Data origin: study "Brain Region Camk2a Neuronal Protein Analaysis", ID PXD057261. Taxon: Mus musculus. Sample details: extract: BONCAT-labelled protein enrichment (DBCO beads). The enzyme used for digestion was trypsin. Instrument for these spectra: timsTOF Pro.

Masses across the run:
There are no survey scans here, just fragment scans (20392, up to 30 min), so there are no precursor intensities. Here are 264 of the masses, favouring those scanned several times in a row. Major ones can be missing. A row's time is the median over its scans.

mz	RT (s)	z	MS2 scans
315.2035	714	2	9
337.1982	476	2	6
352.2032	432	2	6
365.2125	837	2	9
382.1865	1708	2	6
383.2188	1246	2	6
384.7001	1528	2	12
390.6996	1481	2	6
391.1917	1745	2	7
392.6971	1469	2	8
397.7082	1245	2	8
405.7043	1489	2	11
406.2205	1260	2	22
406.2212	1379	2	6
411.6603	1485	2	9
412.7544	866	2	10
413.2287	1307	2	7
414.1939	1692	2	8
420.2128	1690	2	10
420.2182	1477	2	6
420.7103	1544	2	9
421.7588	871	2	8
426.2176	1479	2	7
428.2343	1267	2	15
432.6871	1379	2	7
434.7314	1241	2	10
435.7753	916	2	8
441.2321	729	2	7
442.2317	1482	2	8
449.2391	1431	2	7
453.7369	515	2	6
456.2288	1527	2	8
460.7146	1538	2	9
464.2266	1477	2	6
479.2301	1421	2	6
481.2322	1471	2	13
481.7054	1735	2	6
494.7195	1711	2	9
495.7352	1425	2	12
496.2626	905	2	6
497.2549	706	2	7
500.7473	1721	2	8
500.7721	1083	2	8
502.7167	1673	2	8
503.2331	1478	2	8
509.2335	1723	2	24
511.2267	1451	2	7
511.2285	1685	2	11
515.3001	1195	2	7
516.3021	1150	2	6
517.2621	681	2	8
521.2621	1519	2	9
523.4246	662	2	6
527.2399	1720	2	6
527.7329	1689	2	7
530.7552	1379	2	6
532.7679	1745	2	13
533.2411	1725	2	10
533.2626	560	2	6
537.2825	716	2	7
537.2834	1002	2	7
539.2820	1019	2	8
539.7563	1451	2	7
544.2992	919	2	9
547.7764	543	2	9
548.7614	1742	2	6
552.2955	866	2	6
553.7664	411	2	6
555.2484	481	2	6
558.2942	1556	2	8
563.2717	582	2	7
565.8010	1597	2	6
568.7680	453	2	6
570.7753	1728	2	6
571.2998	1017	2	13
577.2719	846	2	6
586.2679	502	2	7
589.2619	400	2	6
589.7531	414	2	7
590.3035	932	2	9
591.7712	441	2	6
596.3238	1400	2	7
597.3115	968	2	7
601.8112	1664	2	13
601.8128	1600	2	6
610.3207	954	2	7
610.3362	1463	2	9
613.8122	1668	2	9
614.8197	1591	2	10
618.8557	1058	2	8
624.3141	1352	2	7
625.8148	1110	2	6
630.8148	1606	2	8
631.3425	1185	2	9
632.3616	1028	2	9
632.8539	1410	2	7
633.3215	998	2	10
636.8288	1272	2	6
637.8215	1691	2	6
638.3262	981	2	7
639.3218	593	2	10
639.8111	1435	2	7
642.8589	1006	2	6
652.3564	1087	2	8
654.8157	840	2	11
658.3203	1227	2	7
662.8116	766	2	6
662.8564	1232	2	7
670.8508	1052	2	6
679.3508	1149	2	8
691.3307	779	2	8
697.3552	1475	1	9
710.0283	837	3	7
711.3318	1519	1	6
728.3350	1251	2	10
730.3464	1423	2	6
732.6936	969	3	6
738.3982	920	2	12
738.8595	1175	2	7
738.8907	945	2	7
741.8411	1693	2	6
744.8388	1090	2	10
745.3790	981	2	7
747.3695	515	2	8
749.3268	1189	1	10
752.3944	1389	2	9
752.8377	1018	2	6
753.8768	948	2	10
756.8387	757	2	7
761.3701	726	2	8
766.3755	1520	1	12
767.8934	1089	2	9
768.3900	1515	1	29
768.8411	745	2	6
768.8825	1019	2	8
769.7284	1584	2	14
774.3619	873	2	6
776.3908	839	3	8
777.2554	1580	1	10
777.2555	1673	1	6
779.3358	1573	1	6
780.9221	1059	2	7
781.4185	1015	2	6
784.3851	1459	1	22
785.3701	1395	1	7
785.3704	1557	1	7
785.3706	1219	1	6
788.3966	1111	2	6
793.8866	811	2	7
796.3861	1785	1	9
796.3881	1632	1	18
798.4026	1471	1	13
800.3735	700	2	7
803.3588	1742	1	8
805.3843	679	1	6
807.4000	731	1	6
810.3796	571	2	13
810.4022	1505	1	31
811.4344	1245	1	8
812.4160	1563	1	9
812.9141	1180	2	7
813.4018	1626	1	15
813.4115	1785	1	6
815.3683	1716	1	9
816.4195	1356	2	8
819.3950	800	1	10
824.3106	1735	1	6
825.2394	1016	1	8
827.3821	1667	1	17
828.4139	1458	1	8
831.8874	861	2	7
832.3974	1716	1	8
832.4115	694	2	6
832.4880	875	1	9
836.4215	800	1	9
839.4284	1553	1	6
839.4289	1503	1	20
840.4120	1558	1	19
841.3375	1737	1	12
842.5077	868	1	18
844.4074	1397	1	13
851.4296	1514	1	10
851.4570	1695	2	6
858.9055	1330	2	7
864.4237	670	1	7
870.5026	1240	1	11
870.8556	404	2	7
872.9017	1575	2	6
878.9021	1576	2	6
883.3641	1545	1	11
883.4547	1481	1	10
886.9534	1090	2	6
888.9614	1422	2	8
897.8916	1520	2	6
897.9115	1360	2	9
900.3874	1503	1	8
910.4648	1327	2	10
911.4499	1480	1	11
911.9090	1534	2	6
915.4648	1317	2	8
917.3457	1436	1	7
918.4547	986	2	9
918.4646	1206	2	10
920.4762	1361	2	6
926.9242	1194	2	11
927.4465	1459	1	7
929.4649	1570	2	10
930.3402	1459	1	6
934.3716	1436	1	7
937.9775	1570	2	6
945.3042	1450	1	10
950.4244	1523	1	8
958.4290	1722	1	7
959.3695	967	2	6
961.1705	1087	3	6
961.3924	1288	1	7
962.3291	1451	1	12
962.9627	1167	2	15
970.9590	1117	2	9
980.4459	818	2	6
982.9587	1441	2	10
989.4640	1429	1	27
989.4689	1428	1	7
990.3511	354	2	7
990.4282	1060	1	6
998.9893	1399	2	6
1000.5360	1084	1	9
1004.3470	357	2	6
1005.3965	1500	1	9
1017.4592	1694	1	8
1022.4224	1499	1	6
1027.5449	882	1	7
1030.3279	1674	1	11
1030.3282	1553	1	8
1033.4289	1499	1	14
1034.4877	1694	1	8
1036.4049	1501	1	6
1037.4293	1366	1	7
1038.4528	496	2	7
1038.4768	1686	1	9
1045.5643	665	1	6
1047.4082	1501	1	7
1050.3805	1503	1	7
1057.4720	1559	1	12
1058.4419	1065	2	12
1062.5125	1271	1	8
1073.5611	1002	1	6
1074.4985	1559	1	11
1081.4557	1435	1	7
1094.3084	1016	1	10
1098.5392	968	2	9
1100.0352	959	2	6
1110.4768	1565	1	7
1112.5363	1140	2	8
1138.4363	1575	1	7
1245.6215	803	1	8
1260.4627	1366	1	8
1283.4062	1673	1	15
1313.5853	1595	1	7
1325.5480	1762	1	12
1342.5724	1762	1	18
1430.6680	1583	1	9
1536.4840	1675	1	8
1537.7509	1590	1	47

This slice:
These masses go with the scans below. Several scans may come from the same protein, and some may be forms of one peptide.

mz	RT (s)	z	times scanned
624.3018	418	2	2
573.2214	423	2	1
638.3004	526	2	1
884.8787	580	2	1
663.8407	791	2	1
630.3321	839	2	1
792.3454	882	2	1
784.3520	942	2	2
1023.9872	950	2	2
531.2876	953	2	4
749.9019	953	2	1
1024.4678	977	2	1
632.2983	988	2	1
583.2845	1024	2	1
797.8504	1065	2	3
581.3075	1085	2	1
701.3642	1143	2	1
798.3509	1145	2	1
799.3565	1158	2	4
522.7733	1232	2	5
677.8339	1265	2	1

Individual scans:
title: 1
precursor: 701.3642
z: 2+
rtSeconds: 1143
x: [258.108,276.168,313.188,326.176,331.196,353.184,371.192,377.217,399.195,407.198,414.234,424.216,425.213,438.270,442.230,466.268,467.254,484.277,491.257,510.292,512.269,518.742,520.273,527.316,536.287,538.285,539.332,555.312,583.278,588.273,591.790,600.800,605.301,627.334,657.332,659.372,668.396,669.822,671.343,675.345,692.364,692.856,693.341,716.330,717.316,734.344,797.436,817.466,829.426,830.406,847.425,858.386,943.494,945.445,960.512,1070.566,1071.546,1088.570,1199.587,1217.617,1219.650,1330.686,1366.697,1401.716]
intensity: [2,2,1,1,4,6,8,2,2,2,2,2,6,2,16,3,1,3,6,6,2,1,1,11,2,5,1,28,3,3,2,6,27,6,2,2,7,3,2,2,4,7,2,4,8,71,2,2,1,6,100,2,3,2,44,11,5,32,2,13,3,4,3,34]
Suggested sequence: ALEQLLENNTTR (prob. 0.99)
Peak assignments: internal-EQ 258.11, y2 276.17, internal-LEQ-H2O 353.18, internal-LEQ 371.19, y3 377.22, a4 414.23, y7²⁺ 424.22, b4 442.23, internal-LEQL 484.28, y4 491.26, a5 527.32, b5-NH3 538.29, b5 555.31, y5-NH3 588.27, y10-NH3²⁺ 600.80, y5 605.30, y11-NH3²⁺ 657.33, b6 668.40, precursor-H2O²⁺ 692.36, precursor-NH3²⁺ 692.86, y6-H2O 716.33, y6-NH3 717.32, y6 734.34, b7 797.44, y7-H2O 829.43, y7-NH3 830.41, y7 847.43, y8-NH3 943.49, y8 960.51, y9-H2O 1070.57, y9-NH3 1071.55, y9 1088.57, y10-H2O 1199.59, y10 1217.62, y11 1330.69

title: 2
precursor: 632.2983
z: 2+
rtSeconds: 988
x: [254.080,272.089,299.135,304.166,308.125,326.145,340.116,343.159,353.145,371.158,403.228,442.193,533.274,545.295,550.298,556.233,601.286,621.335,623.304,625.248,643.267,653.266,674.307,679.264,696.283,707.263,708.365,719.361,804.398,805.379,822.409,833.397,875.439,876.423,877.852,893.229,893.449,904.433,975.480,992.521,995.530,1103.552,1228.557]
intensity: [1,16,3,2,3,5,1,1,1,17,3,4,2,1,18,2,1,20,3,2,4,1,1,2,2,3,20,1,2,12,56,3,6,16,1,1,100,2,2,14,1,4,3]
Suggested sequence: (fo)-DQVANSAFVER (prob. 0.90)
Peak assignments: b2-H2O 254.08, b2 272.09, y2 304.17, a3 343.16, b3-H2O 353.15, b3 371.16, y3 403.23, b4 442.19, y4-NH3 533.27, y4 550.30, b5 556.23, y5 621.34, precursor-H2O²⁺ 623.30, b6-H2O 625.25, b6 643.27, b7-H2O 696.28, y6 708.37, y7-H2O 804.40, y7-NH3 805.38, y7 822.41, y8-H2O 875.44, y8-NH3 876.42, y8 893.45, y9-NH3 975.48, y9 992.52, y10-NH3 1103.55

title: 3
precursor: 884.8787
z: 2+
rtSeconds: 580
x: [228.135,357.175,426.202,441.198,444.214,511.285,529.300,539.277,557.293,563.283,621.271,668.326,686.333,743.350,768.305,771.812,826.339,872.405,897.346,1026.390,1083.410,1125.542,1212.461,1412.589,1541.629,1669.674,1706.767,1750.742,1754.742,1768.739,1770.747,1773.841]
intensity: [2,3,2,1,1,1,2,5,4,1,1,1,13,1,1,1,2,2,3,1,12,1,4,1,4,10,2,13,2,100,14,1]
Suggested sequence: VQESLEGEEM(ox)DEETK (prob. 0.99)
Peak assignments: b2 228.14, b3 357.18, b4-H2O 426.20, b4 444.21, a5 529.30, b5-H2O 539.28, b5 557.29, y5 621.27, b6-H2O 668.33, b6 686.33, b7 743.35, y6 768.31, y14-H2O²⁺ 826.34, b8 872.41, y7 897.35, y8 1026.39, y9 1083.41, y10 1212.46, y12 1412.59, y13 1541.63, y14 1669.67, precursor 1768.74

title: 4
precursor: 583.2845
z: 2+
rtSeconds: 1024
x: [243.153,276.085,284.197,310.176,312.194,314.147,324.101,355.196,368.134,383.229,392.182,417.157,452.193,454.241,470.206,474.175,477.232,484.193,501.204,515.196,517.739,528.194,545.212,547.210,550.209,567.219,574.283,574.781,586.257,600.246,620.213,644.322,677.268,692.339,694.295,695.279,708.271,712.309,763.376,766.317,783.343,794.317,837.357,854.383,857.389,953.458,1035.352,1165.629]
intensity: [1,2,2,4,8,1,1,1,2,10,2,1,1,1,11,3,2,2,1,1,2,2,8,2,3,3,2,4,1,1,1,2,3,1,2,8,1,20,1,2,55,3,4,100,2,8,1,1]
Suggested sequence: (fo)-IAVAAQNC(cam)YK (prob. 0.90)
Peak assignments: a3 284.20, y2 310.18, b3 312.19, internal-AQN 314.15, internal-C(cam)Y 324.10, b4 383.23, y6²⁺ 392.18, y3-H2O 452.19, y3 470.21, internal-AQNC(cam) 474.18, y8²⁺ 477.23, y4-NH3 567.22, precursor-H2O²⁺ 574.28, precursor-NH3²⁺ 574.78, y5-NH3 695.28, y5 712.31, y6-NH3 766.32, y6 783.34, y7-NH3 837.36, y7 854.38, y8 953.46

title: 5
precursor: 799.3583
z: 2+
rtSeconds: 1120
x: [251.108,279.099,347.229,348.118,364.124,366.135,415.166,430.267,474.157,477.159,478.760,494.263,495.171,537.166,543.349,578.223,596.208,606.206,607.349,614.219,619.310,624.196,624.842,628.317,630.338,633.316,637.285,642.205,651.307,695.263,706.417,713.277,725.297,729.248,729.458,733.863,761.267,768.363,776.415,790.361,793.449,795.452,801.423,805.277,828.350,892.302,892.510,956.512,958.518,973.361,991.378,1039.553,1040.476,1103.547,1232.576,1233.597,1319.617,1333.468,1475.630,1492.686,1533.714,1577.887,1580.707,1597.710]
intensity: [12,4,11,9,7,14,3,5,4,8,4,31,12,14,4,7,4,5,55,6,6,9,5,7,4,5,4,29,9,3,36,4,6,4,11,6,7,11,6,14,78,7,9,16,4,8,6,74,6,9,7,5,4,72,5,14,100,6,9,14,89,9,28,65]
Suggested sequence: DYSEM(ox)YSVIM(ox)TVK (prob. 0.99)
Peak assignments: b2 279.10, y3 347.23, b3-H2O 348.12, b3 366.14, y4-CH4SO 430.27, b4-H2O 477.16, y8²⁺ 478.76, y4 494.26, b4 495.17, y5-CH4SO 543.35, y5 607.35, b5-H2O 624.20, b5 642.21, y11-H2O²⁺ 651.31, y6 706.42, y7-NH3 776.42, precursor-H2O²⁺ 790.36, y7 793.45, b6 805.28, b7 892.30, y8-CH4SO 892.51, y8 956.51, b8-H2O 973.36, b8 991.38, y9-CH4SO 1039.55, y9 1103.55, y10 1232.58, y11 1319.62, precursor 1597.71

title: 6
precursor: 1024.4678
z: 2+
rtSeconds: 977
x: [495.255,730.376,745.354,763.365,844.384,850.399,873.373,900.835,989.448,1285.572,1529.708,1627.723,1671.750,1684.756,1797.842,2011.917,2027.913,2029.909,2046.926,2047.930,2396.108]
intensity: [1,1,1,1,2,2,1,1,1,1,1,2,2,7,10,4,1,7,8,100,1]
Suggested sequence: SYLGPGSTSPLDNSNNPN(deam)GR (prob. 0.55); alternatively SYLGPGSTSPLDN(deam)SNNPNGR (prob. 0.10); alternatively SYLGPGSTSPLDNSN(deam)NPNGR (prob. 0.10); alternatively SYLGPGSTSPLDNSNN(deam)PNGR (prob. 0.10)
Peak assignments (best match): b8-H2O 745.35, b8 763.37, b9 850.40, y8 873.37, y12 1285.57, y16 1627.72, y17 1684.76, y18 1797.84, precursor 2047.93

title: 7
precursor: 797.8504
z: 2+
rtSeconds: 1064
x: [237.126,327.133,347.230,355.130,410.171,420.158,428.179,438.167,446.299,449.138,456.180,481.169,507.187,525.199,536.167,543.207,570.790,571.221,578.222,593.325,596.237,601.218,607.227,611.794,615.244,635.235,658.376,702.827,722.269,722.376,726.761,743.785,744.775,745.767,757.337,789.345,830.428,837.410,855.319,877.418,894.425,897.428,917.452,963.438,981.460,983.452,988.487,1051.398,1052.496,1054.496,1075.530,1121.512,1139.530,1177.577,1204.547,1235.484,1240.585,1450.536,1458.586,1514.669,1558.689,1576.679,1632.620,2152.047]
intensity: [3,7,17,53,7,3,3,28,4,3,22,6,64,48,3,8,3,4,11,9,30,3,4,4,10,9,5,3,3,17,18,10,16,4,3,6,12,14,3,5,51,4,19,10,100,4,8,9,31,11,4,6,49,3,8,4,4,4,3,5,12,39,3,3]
Suggested sequence: (fo)-YYTSASGDEM(ox)VSLK (prob. 0.90)
Peak assignments: a2 327.13, y3 347.23, b2 355.13, a3 428.18, b3-H2O 438.17, y4 446.30, internal-GDEM(ox) 449.14, b3 456.18, b4-H2O 525.20, b4 543.21, b5-H2O 596.24, y12-H2O²⁺ 611.79, y6-CH4SO 658.38, y6 722.38, precursor-NH3²⁺ 789.35, y8-CH4SO 830.43, y7 837.41, b8-H2O 855.32, y8 894.43, y9-H2O 963.44, y9 981.46, y10 1052.50, y11-CH4SO 1075.53, y11-H2O 1121.51, y11 1139.53, y12 1240.59

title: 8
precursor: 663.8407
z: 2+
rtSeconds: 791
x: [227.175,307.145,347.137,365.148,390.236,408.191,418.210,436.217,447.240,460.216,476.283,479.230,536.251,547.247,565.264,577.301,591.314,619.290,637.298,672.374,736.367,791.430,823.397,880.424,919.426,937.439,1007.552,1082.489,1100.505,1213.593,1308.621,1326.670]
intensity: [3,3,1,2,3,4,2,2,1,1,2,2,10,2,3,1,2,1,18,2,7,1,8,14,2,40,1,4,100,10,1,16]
Suggested sequence: IIYGGSVTGATC(cam)K (prob. 0.99)
Peak assignments: b2 227.18, y2 307.15, internal-YGGS 365.15, b3 390.24, y3 408.19, y10-H2O²⁺ 460.22, y4 479.23, y5 536.25, b6 591.31, y6-H2O 619.29, y6 637.30, b7-H2O 672.37, y7 736.37, b8 791.43, y8 823.40, y9 880.42, y10-H2O 919.43, y10 937.44, y11-H2O 1082.49, y11 1100.51, y12 1213.59, precursor 1326.67

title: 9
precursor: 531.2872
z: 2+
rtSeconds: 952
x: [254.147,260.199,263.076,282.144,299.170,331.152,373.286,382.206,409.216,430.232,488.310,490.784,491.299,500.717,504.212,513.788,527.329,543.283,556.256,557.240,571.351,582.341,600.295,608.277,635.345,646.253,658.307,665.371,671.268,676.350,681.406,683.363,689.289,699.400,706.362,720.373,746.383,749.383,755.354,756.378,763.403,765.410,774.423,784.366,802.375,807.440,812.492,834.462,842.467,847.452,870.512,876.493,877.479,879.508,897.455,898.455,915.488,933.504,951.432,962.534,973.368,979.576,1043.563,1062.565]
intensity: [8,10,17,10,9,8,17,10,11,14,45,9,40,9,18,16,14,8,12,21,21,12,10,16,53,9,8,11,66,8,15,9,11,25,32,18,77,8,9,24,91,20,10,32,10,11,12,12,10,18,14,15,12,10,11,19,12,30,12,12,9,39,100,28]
Suggested sequence: QGLQM(ox)DILK (prob. 0.99)
Peak assignments: y2 260.20, b3-NH3 282.14, b3 299.17, y3 373.29, y6²⁺ 382.21, b4-H2O 409.22, y7-NH3²⁺ 430.23, y4 488.31, internal-LQM(ox)D 504.21, b5-H2O 556.26, b5-NH3 557.24, y5 635.35, b6 689.29, y6-NH3 746.38, y6 763.40, b7-H2O 784.37, b7 802.38, y7-CH4SO 812.49, y7 876.49, b8-H2O 897.46, y8-H2O 915.49, y8 933.50

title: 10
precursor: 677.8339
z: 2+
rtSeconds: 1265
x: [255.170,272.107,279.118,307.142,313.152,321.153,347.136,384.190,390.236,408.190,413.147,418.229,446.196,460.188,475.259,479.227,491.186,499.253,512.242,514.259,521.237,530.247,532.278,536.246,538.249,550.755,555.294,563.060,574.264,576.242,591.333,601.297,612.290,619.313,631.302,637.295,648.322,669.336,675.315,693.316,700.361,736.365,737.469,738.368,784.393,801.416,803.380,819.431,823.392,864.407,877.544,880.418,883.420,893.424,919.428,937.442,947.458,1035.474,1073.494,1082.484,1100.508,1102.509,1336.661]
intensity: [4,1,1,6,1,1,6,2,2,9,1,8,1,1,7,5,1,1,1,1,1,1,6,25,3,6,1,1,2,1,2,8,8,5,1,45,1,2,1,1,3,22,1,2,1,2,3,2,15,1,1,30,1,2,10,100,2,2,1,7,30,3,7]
Compared with scan 8, this peptide measures about 27.99 Da heavier. The peaks in common include scan 8's y4, y5, y6, y7, y8, y9, y10 and y11. Shifted by that mass: scan 8's b3 to 418.23, b6 to 619.31, b8 to 819.43.
Suggested sequence: (fo)-IIYGGSVTGATC(cam)K (prob. 0.85)
Peak assignments: b2 255.17, y2 307.14, a3 390.24, y3 408.19, b3 418.23, b4 475.26, y4 479.23, b5-H2O 514.26, b5 532.28, y5 536.25, y11²⁺ 550.76, b6-H2O 601.30, b6 619.31, y6 637.30, precursor-NH3²⁺ 669.34, b7-H2O 700.36, y7 736.37, b8-H2O 801.42, b8 819.43, y8 823.39, y9 880.42, y10-H2O 919.43, y10 937.44, y11-H2O 1082.48, y11 1100.51

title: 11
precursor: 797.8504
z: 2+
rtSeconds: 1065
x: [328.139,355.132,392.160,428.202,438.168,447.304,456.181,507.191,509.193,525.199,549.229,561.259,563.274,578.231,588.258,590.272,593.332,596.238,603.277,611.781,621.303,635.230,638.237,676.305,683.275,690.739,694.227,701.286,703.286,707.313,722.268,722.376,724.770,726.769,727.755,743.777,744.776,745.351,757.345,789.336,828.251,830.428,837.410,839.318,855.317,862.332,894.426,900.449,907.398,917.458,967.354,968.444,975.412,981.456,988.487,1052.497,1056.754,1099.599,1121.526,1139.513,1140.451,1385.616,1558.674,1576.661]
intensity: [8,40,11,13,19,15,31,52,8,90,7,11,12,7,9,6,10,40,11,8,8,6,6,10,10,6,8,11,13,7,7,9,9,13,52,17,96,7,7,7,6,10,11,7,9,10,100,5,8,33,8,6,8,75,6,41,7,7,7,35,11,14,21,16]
Same precursor as scan 7 and at about the same time. Recurring here: that scan's b2, b3, y6, y7, y8, y9, y10 and y11.
Suggested sequence: (fo)-YYTSASGDEM(ox)VSLK (prob. 0.90)
Peak assignments: b2 355.13, b3-H2O 438.17, b3 456.18, b4-H2O 525.20, y11-H2O²⁺ 561.26, y5 593.33, b5-H2O 596.24, y12-H2O²⁺ 611.78, b6-H2O 683.28, b6 701.29, y6 722.38, precursor-NH3²⁺ 789.34, y8-CH4SO 830.43, y7 837.41, b8-H2O 855.32, y8 894.43, y9-CH4SO 917.46, y9 981.46, y10 1052.50, y11-H2O 1121.53, y11 1139.51, y13-H2O 1385.62

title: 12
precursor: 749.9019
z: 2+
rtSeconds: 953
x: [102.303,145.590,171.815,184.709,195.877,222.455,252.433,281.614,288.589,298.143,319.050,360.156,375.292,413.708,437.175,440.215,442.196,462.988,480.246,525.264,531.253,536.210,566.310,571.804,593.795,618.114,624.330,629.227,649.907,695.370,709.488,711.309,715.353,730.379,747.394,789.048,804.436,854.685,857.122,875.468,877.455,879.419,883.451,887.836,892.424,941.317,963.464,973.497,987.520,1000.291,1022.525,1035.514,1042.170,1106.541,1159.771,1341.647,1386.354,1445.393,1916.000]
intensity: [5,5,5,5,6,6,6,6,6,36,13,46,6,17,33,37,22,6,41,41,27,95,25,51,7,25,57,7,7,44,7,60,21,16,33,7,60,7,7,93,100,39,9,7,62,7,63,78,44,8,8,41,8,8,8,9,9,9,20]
Suggested sequence: (pyro)-QSVLNVAGETGGKQK (prob. 0.80)
Peak assignments: b3 298.14, b5 525.26, b6 624.33, b7 695.37, y7-NH3 730.38, y7 747.39, y8 804.44, y9 875.47

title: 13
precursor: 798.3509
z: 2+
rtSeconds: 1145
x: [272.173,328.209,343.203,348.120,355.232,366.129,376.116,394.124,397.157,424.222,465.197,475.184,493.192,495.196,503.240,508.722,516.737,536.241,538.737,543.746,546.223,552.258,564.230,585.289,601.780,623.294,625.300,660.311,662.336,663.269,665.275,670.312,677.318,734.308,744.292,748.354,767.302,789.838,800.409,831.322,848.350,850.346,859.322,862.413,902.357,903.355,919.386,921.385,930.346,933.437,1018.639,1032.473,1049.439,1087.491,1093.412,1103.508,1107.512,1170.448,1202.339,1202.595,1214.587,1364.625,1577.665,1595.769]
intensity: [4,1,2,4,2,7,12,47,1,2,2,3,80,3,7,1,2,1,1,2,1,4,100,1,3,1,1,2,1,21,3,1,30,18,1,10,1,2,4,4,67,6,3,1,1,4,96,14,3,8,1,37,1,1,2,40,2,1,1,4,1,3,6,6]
Suggested sequence: (fo)-DSYVAIANAC(cam)C(cam)APR (prob. 0.85)
Peak assignments: y2 272.17, internal-VAIA 355.23, a3 366.13, b3-H2O 376.12, b3 394.12, a4 465.20, b4-H2O 475.18, b4 493.19, y4 503.24, y9²⁺ 516.74, y10-NH3²⁺ 543.75, b5-H2O 546.22, y10²⁺ 552.26, b5 564.23, y5 663.27, b6 677.32, y6 734.31, b7 748.35, precursor-NH3²⁺ 789.84, y7-NH3 831.32, y7 848.35, y8-NH3 902.36, y8 919.39, b9 933.44, y9 1032.47, y10 1103.51

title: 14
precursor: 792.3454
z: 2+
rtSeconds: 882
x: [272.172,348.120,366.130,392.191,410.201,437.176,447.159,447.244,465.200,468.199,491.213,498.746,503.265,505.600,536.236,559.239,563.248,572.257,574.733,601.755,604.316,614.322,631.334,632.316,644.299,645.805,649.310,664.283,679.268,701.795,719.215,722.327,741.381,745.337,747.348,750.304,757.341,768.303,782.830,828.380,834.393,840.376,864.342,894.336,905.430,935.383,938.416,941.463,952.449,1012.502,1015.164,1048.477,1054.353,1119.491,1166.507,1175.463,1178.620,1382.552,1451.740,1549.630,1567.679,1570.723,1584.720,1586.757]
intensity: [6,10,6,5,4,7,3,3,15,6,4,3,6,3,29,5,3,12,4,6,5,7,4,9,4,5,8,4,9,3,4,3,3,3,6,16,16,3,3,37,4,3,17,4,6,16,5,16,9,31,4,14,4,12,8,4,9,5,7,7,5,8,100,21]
Suggested sequence: DSYVAIANAC(cam)C(cam)AP(ox)R (prob. 0.55)
Peak assignments: b3-H2O 348.12, b3 366.13, b4 465.20, y8²⁺ 468.20, b5 536.24, b6 649.31, y5 679.27, y6 750.30, b8 834.39, y7 864.34, b9 905.43, y8 935.38, y9 1048.48, y10 1119.49

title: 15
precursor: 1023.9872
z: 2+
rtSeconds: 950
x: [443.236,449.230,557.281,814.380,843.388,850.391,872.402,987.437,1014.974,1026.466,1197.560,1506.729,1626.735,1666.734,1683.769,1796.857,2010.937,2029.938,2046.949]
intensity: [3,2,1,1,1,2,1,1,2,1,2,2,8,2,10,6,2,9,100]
Suggested sequence: SYLGPGSTSPLDNSNNPNGR (prob. 0.90)
Peak assignments: y4 443.24, y5 557.28, b9 850.39, y8 872.40, y9 987.44, precursor-H2O²⁺ 1014.97, y11 1197.56, y16 1626.74, y17-NH3 1666.73, y17 1683.77, y18 1796.86, precursor 2046.95

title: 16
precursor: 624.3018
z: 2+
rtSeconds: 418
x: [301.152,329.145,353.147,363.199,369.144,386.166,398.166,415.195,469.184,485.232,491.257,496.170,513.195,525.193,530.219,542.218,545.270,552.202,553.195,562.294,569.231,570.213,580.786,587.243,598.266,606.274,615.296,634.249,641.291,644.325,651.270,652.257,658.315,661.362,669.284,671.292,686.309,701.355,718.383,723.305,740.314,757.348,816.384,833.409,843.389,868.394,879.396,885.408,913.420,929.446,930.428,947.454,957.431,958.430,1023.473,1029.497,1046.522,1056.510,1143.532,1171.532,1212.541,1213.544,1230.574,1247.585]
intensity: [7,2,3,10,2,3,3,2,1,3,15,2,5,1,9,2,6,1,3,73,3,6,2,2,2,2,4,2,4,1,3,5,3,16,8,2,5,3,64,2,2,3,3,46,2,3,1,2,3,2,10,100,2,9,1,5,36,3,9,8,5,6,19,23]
Suggested sequence: SNVNDGVAQSTR (prob. 0.99)
Peak assignments: b3 301.15, internal-VND 329.15, y3 363.20, internal-VNDG 386.17, b4-NH3 398.17, b4 415.20, y4 491.26, b5-NH3 513.20, b5 530.22, y5-NH3 545.27, y5 562.29, b6-H2O 569.23, b6-NH3 570.21, y11²⁺ 580.79, b6 587.24, precursor-H2O²⁺ 615.30, a7 658.32, y6 661.36, b7-NH3 669.28, b7 686.31, y7-NH3 701.36, y7 718.38, b8-NH3 740.31, b8 757.35, y8-NH3 816.38, y8 833.41, b9 885.41, y9-H2O 929.45, y9-NH3 930.43, y9 947.45, y10-NH3 1029.50, y10 1046.52, y11-NH3 1143.53

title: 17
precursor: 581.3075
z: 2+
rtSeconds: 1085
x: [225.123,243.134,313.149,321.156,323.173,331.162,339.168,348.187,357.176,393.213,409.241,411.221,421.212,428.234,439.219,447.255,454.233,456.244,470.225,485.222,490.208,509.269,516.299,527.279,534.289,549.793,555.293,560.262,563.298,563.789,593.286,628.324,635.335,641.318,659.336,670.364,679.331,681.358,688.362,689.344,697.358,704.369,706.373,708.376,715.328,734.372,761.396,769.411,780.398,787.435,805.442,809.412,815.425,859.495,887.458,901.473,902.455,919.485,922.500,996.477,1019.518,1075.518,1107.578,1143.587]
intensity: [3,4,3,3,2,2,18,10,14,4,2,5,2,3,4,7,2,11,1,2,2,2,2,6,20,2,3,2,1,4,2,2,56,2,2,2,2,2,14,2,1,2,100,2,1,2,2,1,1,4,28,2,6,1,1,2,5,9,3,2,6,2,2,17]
Suggested sequence: (fo)-LTNVATSVSNK (prob. 0.85)
Peak assignments: b2-H2O 225.12, b2 243.13, y3-NH3 331.16, b3-H2O 339.17, y3 348.19, b3 357.18, b4-NH3 439.22, y4 447.26, b4 456.24, b5-H2O 509.27, b5 527.28, y5 534.29, b6 628.32, y6 635.34, y7-H2O 688.36, y7-NH3 689.34, b7-H2O 697.36, y7 706.37, y8-H2O 787.44, y8 805.44, y9-NH3 902.46, y9 919.49

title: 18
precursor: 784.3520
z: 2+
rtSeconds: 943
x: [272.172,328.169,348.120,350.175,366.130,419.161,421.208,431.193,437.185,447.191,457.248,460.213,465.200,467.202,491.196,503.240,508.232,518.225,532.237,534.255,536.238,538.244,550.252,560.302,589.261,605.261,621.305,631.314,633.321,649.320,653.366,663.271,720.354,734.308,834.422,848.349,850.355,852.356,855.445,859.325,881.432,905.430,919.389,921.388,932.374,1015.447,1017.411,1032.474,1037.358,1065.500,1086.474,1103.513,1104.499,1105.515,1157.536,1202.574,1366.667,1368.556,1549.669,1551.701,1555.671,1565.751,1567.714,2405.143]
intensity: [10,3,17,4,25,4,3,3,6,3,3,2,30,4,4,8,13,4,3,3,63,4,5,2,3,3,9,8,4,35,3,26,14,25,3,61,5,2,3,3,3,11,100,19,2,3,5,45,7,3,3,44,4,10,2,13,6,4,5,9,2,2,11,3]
Against scan 13, this peptide measures about 28.00 Da lighter. Shared peaks include scan 13's y2, y4, y5, y6, y7, y8, y9 and y10. Moved by the same mass: scan 13's b3 to 366.13, b4 to 465.20, b5 to 536.24, b6 to 649.32, b7 to 720.35.
Suggested sequence: DSYVAIANAC(cam)C(cam)APR (prob. 0.99)
Peak assignments: y2 272.17, b3-H2O 348.12, b3 366.13, internal-SYVA 421.21, b4-H2O 447.19, b4 465.20, y4 503.24, y9-NH3²⁺ 508.23, b5-H2O 518.23, b5 536.24, b6-H2O 631.31, b6 649.32, y5 663.27, b7 720.35, y6 734.31, y7 848.35, b9 905.43, y8 919.39, y9-NH3 1015.45, y9 1032.47, y10-NH3 1086.47, y10 1103.51, y11 1202.57

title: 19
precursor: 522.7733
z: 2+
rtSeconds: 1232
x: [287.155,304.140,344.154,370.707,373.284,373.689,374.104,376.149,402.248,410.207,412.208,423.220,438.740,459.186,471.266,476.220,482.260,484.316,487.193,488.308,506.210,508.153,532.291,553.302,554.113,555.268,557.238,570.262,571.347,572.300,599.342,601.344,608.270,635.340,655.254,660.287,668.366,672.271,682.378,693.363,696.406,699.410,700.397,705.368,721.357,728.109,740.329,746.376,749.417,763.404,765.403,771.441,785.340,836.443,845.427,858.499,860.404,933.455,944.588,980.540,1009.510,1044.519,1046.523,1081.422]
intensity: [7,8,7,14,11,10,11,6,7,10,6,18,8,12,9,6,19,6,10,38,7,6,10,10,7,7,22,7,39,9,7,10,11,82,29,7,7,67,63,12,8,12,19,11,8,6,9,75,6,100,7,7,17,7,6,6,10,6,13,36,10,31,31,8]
Relative to scan 9, the neutral mass is about 17.03 Da lighter. Shared peaks include that scan's y3, y4, y5 and y6. Moved by the same mass: that scan's b6 to 672.27, b7 to 785.34.
Suggested sequence: (pyro)-QGLQM(ox)DILK (prob. 0.99)
Peak assignments: y3 373.28, y6-NH3²⁺ 373.69, b4 410.21, y7²⁺ 438.74, y4 488.31, b5 557.24, y5-CH4SO 571.35, b6-CH4SO 608.27, y5 635.34, b6 672.27, b7-CH4SO 721.36, y6-NH3 746.38, y6 763.40, b7 785.34

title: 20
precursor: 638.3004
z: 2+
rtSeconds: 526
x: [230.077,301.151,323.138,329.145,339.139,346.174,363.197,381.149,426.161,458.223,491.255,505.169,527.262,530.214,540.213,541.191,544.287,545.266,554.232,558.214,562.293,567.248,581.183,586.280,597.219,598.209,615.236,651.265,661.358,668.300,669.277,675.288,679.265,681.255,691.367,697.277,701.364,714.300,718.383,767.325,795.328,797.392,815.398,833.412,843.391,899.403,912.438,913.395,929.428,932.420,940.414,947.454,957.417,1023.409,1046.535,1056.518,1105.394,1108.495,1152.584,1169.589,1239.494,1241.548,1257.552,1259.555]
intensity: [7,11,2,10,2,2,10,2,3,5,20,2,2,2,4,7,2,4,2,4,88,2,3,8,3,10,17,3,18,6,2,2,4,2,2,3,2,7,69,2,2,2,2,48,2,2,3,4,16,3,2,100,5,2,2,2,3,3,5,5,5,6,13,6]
Against scan 16, this peptide measures about 28.00 Da heavier. The peaks in common include scan 16's y3, y4, y5, y6, y7, y8, y9 and y10. Shifted by that mass: that scan's b3 to 329.15, b5 to 558.21, b6 to 615.24, b7 to 714.30, b9 to 913.40.
Suggested sequence: (fo)-SNVNDGVAQSTR (prob. 0.70); alternatively S(fo)NVNDGVAQSTR (prob. 0.10)
Peak assignments (best match): b2 230.08, a3 301.15, b3 329.15, y3-NH3 346.17, y3 363.20, b4-NH3 426.16, y4 491.26, b5-NH3 541.19, y5-H2O 544.29, y5-NH3 545.27, b5 558.21, y5 562.29, b6-H2O 597.22, b6-NH3 598.21, b6 615.24, y6 661.36, b7-NH3 697.28, y7-NH3 701.36, b7 714.30, y7 718.38, b8-H2O 767.33, y8-H2O 815.40, y8 833.41, b9 913.40, y9-H2O 929.43, y9 947.45, y10 1046.54

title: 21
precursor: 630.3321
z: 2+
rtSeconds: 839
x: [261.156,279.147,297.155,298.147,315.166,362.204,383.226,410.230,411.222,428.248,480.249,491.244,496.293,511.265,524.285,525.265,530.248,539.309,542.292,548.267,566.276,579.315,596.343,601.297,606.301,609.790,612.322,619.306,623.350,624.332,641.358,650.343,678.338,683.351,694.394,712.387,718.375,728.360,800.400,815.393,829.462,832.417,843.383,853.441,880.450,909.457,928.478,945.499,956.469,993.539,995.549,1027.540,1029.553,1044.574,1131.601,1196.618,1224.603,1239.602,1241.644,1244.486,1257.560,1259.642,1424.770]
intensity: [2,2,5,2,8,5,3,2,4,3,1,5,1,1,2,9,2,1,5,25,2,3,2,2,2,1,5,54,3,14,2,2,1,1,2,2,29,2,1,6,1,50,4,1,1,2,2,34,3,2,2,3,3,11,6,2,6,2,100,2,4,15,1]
Suggested sequence: QSVLNVAGETGGK (prob. 0.99)
Peak assignments: y3 261.16, b3-H2O 297.16, b3 315.17, y4 362.20, b4-NH3 411.22, b4 428.25, y5 491.24, b5-H2O 524.29, b5-NH3 525.27, y6-H2O 530.25, b5 542.29, y6 548.27, y7-H2O 601.30, y7 619.31, b6-H2O 623.35, b6-NH3 624.33, b6 641.36, b7-H2O 694.39, b7 712.39, y8 718.38, y9-NH3 815.39, y9 832.42, b9-H2O 880.45, y10-NH3 928.48, y10 945.50, y11-NH3 1027.54, y11 1044.57, y12 1131.60

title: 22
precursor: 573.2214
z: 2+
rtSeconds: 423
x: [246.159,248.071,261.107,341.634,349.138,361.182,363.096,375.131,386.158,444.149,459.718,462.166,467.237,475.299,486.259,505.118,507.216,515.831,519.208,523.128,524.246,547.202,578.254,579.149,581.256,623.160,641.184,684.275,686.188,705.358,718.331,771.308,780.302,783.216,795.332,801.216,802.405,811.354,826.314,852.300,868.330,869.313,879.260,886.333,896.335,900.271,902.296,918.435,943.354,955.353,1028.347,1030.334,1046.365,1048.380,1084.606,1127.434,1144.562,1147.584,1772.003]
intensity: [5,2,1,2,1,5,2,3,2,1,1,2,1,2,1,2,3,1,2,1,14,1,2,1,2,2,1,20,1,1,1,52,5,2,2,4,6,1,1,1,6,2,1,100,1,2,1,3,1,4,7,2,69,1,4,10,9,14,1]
Suggested sequence: VC(cam)DSC(cam)YDAR (prob. 0.99)
Peak assignments: y2 246.16, internal-SC(cam) 248.07, y3 361.18, internal-C(cam)DS 363.10, b3 375.13, y6²⁺ 386.16, b4 462.17, y4-NH3 507.22, internal-C(cam)DSC(cam) 523.13, y4 524.25, y5 684.28, y6 771.31, y7-H2O 868.33, y7-NH3 869.31, y7 886.33, y8-H2O 1028.35, y8 1046.37

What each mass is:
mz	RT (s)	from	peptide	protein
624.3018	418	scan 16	SNVNDGVAQSTR	Tpi1
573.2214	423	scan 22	VC(cam)DSC(cam)YDAR	Zfyve1
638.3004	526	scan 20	(fo)-SNVNDGVAQSTR (site uncertain)	Tpi1
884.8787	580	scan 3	VQESLEGEEM(ox)DEETK	Zfyve1
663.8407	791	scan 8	IIYGGSVTGATC(cam)K	Tpi1
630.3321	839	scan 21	QSVLNVAGETGGK	Slc6a17
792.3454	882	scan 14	DSYVAIANAC(cam)C(cam)AP(ox)R (uncertain)	Slc32a1, if the peptide is right
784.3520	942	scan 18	DSYVAIANAC(cam)C(cam)APR	Slc32a1
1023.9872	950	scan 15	SYLGPGSTSPLDNSNNPNGR	Slc6a17
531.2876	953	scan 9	QGLQM(ox)DILK	Slc32a1
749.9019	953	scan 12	(pyro)-QSVLNVAGETGGKQK (uncertain)	Slc6a17, if the peptide is right
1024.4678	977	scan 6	SYLGPGSTSPLDNSNNPN(deam)GR (site uncertain)	Slc6a17
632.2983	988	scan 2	(fo)-DQVANSAFVER	Hsp90aa1
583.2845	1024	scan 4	(fo)-IAVAAQNC(cam)YK	Tpi1
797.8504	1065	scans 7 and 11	(fo)-YYTSASGDEM(ox)VSLK	Hsp90aa1
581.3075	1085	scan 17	(fo)-LTNVATSVSNK	Slc32a1
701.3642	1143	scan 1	ALEQLLENNTTR	Zfyve1
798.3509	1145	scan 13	(fo)-DSYVAIANAC(cam)C(cam)APR	Slc32a1
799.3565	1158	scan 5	DYSEM(ox)YSVIM(ox)TVK	Slc6a17
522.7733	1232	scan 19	(pyro)-QGLQM(ox)DILK	Slc32a1
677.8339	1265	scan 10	(fo)-IIYGGSVTGATC(cam)K	Tpi1

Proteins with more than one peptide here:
- Scans 1, 3 and 22: 3 peptides of Zinc finger FYVE domain-containing protein 1 (Zfyve1, Q810J8). These scans cover residues 126-140, 377-388 and 650-658 of its 777 residues.
- Scans 2, 7 and 11: 2 peptides of Heat shock protein HSP 90-alpha (Hsp90aa1, P07901). These scans cover residues 466-479 and 501-511 of its 733 residues.
- Scans 4, 8, 10, 16 and 20: 3 peptides of Triosephosphate isomerase (Tpi1, P17751). These scans cover residues 60-69 and 195-219 of its 249 residues.
- Scans 5, 6, 15 and 21: 3 peptides of Sodium-dependent neutral amino acid transporter SLC6A17 (Slc6a17, Q8BJI1). These scans cover residues 35-47, 401-413 and 693-712 of its 727 residues. Scan 12 may belong here too.
- Scans 9, 13, 17, 18 and 19: 3 peptides of Vesicular inhibitory amino acid transporter (Slc32a1, O35633). These scans cover residues 9-19, 56-64 and 184-197 of its 525 residues. Scan 14 may belong here too.